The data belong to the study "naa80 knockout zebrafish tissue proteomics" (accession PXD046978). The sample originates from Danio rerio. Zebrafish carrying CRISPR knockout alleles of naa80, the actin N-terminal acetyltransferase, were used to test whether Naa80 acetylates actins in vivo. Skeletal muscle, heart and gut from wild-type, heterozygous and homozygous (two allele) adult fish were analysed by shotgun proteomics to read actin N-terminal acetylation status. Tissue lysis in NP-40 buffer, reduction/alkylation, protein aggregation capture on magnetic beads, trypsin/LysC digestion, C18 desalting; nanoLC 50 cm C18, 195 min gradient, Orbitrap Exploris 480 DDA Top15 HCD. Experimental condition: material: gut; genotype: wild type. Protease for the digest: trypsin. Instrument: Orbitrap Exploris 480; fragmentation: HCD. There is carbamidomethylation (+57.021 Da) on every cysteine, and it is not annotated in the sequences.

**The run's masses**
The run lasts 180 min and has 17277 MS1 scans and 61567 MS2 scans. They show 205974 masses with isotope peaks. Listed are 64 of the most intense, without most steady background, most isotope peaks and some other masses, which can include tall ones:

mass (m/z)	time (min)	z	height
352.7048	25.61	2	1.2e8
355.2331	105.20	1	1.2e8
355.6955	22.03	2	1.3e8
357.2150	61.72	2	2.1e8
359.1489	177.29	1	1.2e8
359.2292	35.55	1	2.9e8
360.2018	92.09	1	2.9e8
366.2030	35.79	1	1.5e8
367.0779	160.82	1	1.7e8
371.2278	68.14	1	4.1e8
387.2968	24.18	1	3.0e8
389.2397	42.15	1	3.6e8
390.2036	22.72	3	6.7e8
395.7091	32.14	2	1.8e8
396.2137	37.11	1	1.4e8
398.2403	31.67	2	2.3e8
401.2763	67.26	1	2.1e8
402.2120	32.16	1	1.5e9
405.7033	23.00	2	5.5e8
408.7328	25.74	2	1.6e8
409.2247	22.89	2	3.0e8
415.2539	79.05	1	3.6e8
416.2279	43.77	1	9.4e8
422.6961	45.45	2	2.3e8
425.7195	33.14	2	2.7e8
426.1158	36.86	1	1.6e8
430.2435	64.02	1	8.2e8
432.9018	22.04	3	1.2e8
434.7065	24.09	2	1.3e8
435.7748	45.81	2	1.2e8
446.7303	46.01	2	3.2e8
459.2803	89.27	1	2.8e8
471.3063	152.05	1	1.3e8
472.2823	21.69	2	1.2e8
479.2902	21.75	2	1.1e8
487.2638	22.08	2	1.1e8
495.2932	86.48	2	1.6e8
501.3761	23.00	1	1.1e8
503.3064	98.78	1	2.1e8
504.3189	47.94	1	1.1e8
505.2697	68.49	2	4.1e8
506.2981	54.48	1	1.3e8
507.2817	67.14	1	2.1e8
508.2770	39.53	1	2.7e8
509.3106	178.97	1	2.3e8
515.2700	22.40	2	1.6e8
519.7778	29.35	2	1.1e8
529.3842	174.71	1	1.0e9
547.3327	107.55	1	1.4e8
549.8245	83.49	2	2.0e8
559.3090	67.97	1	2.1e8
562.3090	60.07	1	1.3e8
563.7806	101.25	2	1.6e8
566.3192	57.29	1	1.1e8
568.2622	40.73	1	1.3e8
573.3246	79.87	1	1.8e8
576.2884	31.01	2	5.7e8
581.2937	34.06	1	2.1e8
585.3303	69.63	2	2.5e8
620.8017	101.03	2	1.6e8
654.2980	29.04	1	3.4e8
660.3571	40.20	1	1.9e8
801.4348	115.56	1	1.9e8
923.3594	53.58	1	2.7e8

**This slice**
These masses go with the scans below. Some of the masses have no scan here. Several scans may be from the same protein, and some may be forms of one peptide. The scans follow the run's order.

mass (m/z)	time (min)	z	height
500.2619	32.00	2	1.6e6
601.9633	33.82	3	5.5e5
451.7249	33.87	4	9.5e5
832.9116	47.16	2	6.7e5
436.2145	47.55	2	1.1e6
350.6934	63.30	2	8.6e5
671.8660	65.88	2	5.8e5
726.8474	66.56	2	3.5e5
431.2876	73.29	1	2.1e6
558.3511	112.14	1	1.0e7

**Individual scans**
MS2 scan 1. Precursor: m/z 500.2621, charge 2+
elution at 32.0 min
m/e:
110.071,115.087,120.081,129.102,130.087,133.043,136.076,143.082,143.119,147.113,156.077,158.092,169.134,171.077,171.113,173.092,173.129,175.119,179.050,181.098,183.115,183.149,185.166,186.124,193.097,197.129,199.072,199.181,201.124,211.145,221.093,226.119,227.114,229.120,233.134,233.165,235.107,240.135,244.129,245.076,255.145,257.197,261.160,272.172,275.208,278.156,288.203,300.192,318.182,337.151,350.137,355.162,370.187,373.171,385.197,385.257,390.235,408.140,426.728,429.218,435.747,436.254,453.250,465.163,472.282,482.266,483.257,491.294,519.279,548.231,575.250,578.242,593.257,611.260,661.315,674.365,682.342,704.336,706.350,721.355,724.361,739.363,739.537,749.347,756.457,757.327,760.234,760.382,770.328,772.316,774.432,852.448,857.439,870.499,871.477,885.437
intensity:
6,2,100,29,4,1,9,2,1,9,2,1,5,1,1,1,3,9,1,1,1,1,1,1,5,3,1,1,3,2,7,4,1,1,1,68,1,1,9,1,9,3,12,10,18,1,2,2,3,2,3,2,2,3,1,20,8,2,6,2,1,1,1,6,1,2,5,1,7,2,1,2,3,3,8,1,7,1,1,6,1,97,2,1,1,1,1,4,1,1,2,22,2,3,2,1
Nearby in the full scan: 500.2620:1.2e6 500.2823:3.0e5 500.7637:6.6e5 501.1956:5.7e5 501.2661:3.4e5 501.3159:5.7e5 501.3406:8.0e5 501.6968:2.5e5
Ions assigned: 147.113 is y1 | 275.208 is y2 | 390.235 is y3 | 519.279 is y4 | 682.342 is y5 | 739.363 is y6 | 370.187 is y6++ | 852.448 is y7 | 426.728 is y7++ | 261.160 is b2 | 318.182 is b3 | 129.102 is y1-H2O | 130.087 is y1-NH3 | 257.197 is y2-H2O | 721.355 is y6-H2O | 233.165 is a2 | 143.119 is internal LG-CO | 171.113 is internal LG | 193.097 is internal GY-CO | 221.093 is internal GY | 244.129 is internal DK | 245.076 is internal ED | 350.137 is internal GYE | 355.162 is internal EDK-H2O | 373.171 is internal EDK | 408.140 is internal YED | 465.163 is internal GYED | 120.081 is immonium F | 136.076 is immonium Y
Peptide candidates:
#1 FLGYEDKK: very strong

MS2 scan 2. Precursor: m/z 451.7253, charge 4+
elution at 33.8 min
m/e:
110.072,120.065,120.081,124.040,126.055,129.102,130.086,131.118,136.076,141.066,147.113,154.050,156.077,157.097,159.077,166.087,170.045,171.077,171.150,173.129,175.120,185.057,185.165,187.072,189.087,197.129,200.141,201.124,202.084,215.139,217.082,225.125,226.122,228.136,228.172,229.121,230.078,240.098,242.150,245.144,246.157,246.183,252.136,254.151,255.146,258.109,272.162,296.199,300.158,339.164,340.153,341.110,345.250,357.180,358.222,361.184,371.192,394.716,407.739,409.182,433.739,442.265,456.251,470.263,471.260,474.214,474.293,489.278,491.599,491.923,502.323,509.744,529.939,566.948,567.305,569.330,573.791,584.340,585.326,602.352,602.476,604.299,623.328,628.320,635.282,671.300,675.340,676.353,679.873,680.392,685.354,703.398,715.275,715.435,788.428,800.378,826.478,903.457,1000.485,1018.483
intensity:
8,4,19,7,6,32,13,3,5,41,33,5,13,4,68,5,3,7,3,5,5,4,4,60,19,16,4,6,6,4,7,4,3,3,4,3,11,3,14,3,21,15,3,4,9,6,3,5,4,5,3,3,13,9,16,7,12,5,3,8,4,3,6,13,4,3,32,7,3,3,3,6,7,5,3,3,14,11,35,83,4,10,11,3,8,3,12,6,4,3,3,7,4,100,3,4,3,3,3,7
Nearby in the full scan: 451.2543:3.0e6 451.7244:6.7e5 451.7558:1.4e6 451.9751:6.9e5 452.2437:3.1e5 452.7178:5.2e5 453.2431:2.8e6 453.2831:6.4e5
Ions assigned: 175.120 is y1 | 246.157 is y2 | 361.184 is y3 | 489.278 is y4 | 245.144 is y4++ | 604.299 is y5 | 675.340 is y6 | 788.428 is y7 | 394.716 is y7++ | 903.457 is y8 | 1018.483 is y9 | 509.744 is y9++ | 573.791 is y10++ | 623.328 is y11++ | 679.873 is y12++ | 491.599 is y13+++ | 529.939 is y14+++ | 217.082 is b2 | 1000.485 is y9-H2O | 189.087 is a2
Peptide candidates:
#1 SEDNIVKDDLADKDAR: strong

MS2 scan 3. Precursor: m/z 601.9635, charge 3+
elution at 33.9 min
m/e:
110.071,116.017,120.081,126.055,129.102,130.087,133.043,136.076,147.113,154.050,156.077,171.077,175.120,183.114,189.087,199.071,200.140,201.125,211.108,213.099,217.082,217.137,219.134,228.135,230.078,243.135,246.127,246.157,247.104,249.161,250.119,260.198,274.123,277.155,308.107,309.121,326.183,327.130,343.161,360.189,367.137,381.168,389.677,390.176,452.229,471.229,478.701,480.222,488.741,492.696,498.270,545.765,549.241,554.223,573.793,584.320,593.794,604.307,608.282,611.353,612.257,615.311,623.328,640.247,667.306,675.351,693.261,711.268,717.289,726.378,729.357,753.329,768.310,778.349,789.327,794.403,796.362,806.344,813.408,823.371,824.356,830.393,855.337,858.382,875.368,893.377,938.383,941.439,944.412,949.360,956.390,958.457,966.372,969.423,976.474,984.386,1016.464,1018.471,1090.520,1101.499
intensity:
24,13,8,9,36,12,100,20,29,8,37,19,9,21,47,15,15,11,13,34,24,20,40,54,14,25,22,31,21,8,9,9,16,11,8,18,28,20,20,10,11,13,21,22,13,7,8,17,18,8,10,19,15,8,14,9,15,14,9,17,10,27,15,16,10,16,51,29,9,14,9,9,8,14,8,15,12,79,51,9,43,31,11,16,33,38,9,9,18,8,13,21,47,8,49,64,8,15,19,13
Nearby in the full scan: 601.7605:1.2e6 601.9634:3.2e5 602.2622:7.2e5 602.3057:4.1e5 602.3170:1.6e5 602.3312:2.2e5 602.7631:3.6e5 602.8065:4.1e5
The same neutral mass as scan 2, at another charge and at about the same time. The peaks in common include scan 2's b2, y1, y2, y5, y6, y9, y10++ and y11++.
Ions assigned: 175.120 is y1 | 246.157 is y2 | 604.307 is y5 | 675.351 is y6 | 452.229 is y8++ | 1018.471 is y9 | 573.793 is y10++ | 623.328 is y11++ | 794.403 is y14++ | 217.082 is b2 | 1016.464 is b9 | 199.071 is b2-H2O | 189.087 is a2
Peptide candidates:
#1 SEDNIVKDDLADKDAR: strong
Likely interfering peptide: LNYSDHDVIK/2 at m/z 602.31, with 147.113 is y1 | 228.135 is b2 | 260.198 is y2 | 611.353 is y5 | 726.378 is y6 | 813.408 is y7 | 944.412 is b8 | 976.474 is y8 | 1090.520 is y9

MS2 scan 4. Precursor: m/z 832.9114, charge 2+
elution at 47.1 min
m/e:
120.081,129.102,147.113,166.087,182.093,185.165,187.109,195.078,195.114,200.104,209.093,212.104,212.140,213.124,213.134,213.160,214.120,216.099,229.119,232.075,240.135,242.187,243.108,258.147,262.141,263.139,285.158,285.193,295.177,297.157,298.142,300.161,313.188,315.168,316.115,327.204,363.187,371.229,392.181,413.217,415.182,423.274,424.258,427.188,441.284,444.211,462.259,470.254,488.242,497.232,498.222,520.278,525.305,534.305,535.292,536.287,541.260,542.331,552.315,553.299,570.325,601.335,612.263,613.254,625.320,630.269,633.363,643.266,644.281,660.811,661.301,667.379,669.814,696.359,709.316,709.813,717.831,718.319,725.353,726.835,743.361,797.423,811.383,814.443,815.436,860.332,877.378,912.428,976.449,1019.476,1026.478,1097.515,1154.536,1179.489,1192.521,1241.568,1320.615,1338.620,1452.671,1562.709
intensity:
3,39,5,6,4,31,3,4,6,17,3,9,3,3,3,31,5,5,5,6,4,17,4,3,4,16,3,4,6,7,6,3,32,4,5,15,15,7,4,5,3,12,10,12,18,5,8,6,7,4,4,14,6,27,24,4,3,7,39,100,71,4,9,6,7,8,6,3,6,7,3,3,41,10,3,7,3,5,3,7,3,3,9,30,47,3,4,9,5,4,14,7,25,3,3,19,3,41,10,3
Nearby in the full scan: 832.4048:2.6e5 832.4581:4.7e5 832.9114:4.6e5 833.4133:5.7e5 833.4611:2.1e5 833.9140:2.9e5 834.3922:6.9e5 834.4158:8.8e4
Ions assigned: 147.113 is y1 | 262.141 is y2 | 363.187 is y3 | 462.259 is y4 | 625.320 is y5 | 696.359 is y6 | 811.383 is y7 | 912.428 is y8 | 1026.478 is y9 | 1097.515 is y10 | 1154.536 is y11 | 1241.568 is y12 | 1338.620 is y13 | 669.814 is y13++ | 1452.671 is y14 | 726.835 is y14++ | 213.160 is b2 | 327.204 is b3 | 424.258 is b4 | 129.102 is y1-H2O | 1320.615 is y13-H2O | 660.811 is y13-H2O++ | 661.301 is y13-NH3++ | 717.831 is y14-H2O++ | 718.319 is y14-NH3++ | 185.165 is a2 | 216.099 is internal SGA | 243.108 is internal GAN
Peptide candidates:
#1 IVNPSGANTDAYVTDK: very strong

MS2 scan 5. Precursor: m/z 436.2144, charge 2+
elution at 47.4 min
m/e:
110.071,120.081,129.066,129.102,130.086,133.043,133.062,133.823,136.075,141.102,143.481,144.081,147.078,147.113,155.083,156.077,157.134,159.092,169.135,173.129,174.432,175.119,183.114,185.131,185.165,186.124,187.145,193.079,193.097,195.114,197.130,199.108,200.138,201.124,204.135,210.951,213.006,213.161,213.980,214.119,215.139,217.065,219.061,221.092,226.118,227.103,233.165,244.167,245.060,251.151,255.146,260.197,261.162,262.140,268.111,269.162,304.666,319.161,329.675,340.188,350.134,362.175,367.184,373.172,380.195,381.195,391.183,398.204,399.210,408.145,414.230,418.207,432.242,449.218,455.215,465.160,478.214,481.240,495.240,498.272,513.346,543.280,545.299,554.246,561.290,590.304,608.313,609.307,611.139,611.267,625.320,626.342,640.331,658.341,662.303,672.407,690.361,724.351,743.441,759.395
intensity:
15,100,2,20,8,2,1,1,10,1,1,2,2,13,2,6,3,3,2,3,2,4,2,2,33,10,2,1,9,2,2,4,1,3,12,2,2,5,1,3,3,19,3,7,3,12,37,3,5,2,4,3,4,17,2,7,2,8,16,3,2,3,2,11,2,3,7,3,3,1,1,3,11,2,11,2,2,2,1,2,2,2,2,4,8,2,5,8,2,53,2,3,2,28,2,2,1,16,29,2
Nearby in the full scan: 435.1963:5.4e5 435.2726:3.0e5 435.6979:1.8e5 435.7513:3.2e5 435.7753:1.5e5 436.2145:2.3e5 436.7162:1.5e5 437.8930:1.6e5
Compared with scan 1, the neutral mass is about 128.10 Da lighter. Shared peaks include scan 1's b2 and y1. Moved by the same mass: scan 1's y3 to 262.140 (y2 here), y4 to 391.183 (y3 here), y5 to 554.246 (y4 here), y6 to 611.267 (y5 here), y7 to 724.351 (y6 here).
Ions assigned: 147.113 is y1 | 262.140 is y2 | 391.183 is y3 | 554.246 is y4 | 611.267 is y5 | 724.351 is y6 | 261.162 is b2 | 129.102 is y1-H2O | 130.086 is y1-NH3 | 373.172 is y3-H2O | 233.165 is a2 | 350.134 is internal GYE | 465.160 is internal GYED | 120.081 is immonium F | 136.075 is immonium Y
Peptide candidates:
#1 FLGYEDK: very strong

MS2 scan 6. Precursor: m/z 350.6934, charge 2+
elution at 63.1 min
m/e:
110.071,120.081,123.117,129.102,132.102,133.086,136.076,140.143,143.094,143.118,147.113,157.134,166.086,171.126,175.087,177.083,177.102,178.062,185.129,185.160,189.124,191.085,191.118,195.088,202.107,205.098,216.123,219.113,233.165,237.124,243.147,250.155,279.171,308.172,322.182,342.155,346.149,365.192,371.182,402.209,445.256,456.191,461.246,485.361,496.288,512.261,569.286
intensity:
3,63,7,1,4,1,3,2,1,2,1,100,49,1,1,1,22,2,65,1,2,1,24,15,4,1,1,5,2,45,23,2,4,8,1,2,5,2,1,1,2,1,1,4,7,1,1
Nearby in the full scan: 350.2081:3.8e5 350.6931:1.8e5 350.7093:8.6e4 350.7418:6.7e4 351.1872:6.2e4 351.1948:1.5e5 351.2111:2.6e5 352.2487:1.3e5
Ions assigned: -
Peptide candidates: no confident match

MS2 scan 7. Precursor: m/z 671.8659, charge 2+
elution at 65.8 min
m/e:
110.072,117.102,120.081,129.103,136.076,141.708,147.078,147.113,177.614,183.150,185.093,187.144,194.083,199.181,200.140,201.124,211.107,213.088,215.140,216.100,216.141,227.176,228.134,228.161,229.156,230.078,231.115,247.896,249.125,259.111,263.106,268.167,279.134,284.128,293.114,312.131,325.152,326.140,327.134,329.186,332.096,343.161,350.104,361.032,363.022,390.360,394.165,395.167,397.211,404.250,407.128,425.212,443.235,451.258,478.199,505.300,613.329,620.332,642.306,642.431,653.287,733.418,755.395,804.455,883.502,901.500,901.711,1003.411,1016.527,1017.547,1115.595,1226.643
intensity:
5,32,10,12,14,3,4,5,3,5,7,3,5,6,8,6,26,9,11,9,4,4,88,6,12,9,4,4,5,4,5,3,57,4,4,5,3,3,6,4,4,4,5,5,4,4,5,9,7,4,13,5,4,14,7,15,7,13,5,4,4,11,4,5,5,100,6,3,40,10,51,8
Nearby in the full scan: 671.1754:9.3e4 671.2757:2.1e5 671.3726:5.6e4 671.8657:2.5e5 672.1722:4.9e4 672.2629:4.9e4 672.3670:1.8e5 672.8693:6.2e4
Ions assigned: 147.113 is y1 | 404.250 is y4 | 505.300 is y5 | 620.332 is y6 | 733.418 is y7 | 804.455 is y8 | 901.500 is y9 | 451.258 is y9++ | 1016.527 is y10 | 1115.595 is y11 | 228.134 is b2 | 129.103 is y1-H2O | 883.502 is y9-H2O | 1226.643 is y12-NH3 | 613.329 is y12-H2O++ | 211.107 is b2-NH3 | 200.140 is a2 | 185.093 is internal DP-CO | 213.088 is internal DP | 343.161 is internal QVD | 397.211 is internal DPAL
Peptide candidates:
#1 VQVDPALDTSGIK: very strong

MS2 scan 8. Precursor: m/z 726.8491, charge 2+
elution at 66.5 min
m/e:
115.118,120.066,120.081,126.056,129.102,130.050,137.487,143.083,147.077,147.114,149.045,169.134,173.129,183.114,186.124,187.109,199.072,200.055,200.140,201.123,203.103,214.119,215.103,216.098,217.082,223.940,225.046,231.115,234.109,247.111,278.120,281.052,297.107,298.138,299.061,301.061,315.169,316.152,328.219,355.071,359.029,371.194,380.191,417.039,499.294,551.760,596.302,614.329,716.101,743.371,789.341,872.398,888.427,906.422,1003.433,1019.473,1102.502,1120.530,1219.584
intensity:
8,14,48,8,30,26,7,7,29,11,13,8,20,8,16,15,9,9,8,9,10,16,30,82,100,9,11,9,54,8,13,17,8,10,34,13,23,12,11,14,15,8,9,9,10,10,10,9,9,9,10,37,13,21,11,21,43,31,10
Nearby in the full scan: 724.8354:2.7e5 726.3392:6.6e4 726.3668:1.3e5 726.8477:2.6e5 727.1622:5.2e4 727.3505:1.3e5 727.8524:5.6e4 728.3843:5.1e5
Ions assigned: 120.066 is y1 | 234.109 is y2 | 215.103 is b2 | 371.194 is b4 | 499.294 is b5 | 743.371 is b7 | 872.398 is b8 | 1019.473 is b9 | 1120.530 is b10 | 1219.584 is b11 | 216.098 is y2-H2O | 217.082 is y2-NH3 | 315.169 is y3-H2O | 316.152 is y3-NH3 | 596.302 is b6-H2O | 1102.502 is b10-H2O | 551.760 is b10-H2O++ | 187.109 is a2 | 173.129 is internal TV-CO | 183.114 is internal TV-H2O | 186.124 is internal GK | 201.123 is internal TV | 214.119 is internal VN | 120.081 is immonium F
Peptide candidates:
#1 VDVGKDEEFTVNT: very strong

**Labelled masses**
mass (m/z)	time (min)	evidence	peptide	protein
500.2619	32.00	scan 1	FLGYEDKK	glo1
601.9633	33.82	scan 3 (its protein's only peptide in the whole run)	SEDNIVKDDLADKDAR	anxa1a (rests on one peptide)
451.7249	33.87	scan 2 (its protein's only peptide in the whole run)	SEDNIVKDDLADKDAR	anxa1a (rests on one peptide)
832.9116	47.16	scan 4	IVNPSGANTDAYVTDK	flncb
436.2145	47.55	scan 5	FLGYEDK	glo1
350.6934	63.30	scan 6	no label	-
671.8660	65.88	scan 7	VQVDPALDTSGIK	flncb
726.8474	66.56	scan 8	VDVGKDEEFTVNT	flncb
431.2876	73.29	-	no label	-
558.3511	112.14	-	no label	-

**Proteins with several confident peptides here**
- Scans 1 and 5: 2 peptides of Lactoylglutathione lyase (glo1, Q6P696). These scans cover residues 67-74 of its 180 residues.
- Scans 4, 7 and 8: 3 peptides of Filamin-C isoform X1 (flncb, A0AC58J9J5). These scans cover residues 1028-1040, 1292-1304 and 1342-1357 of its 2773 residues.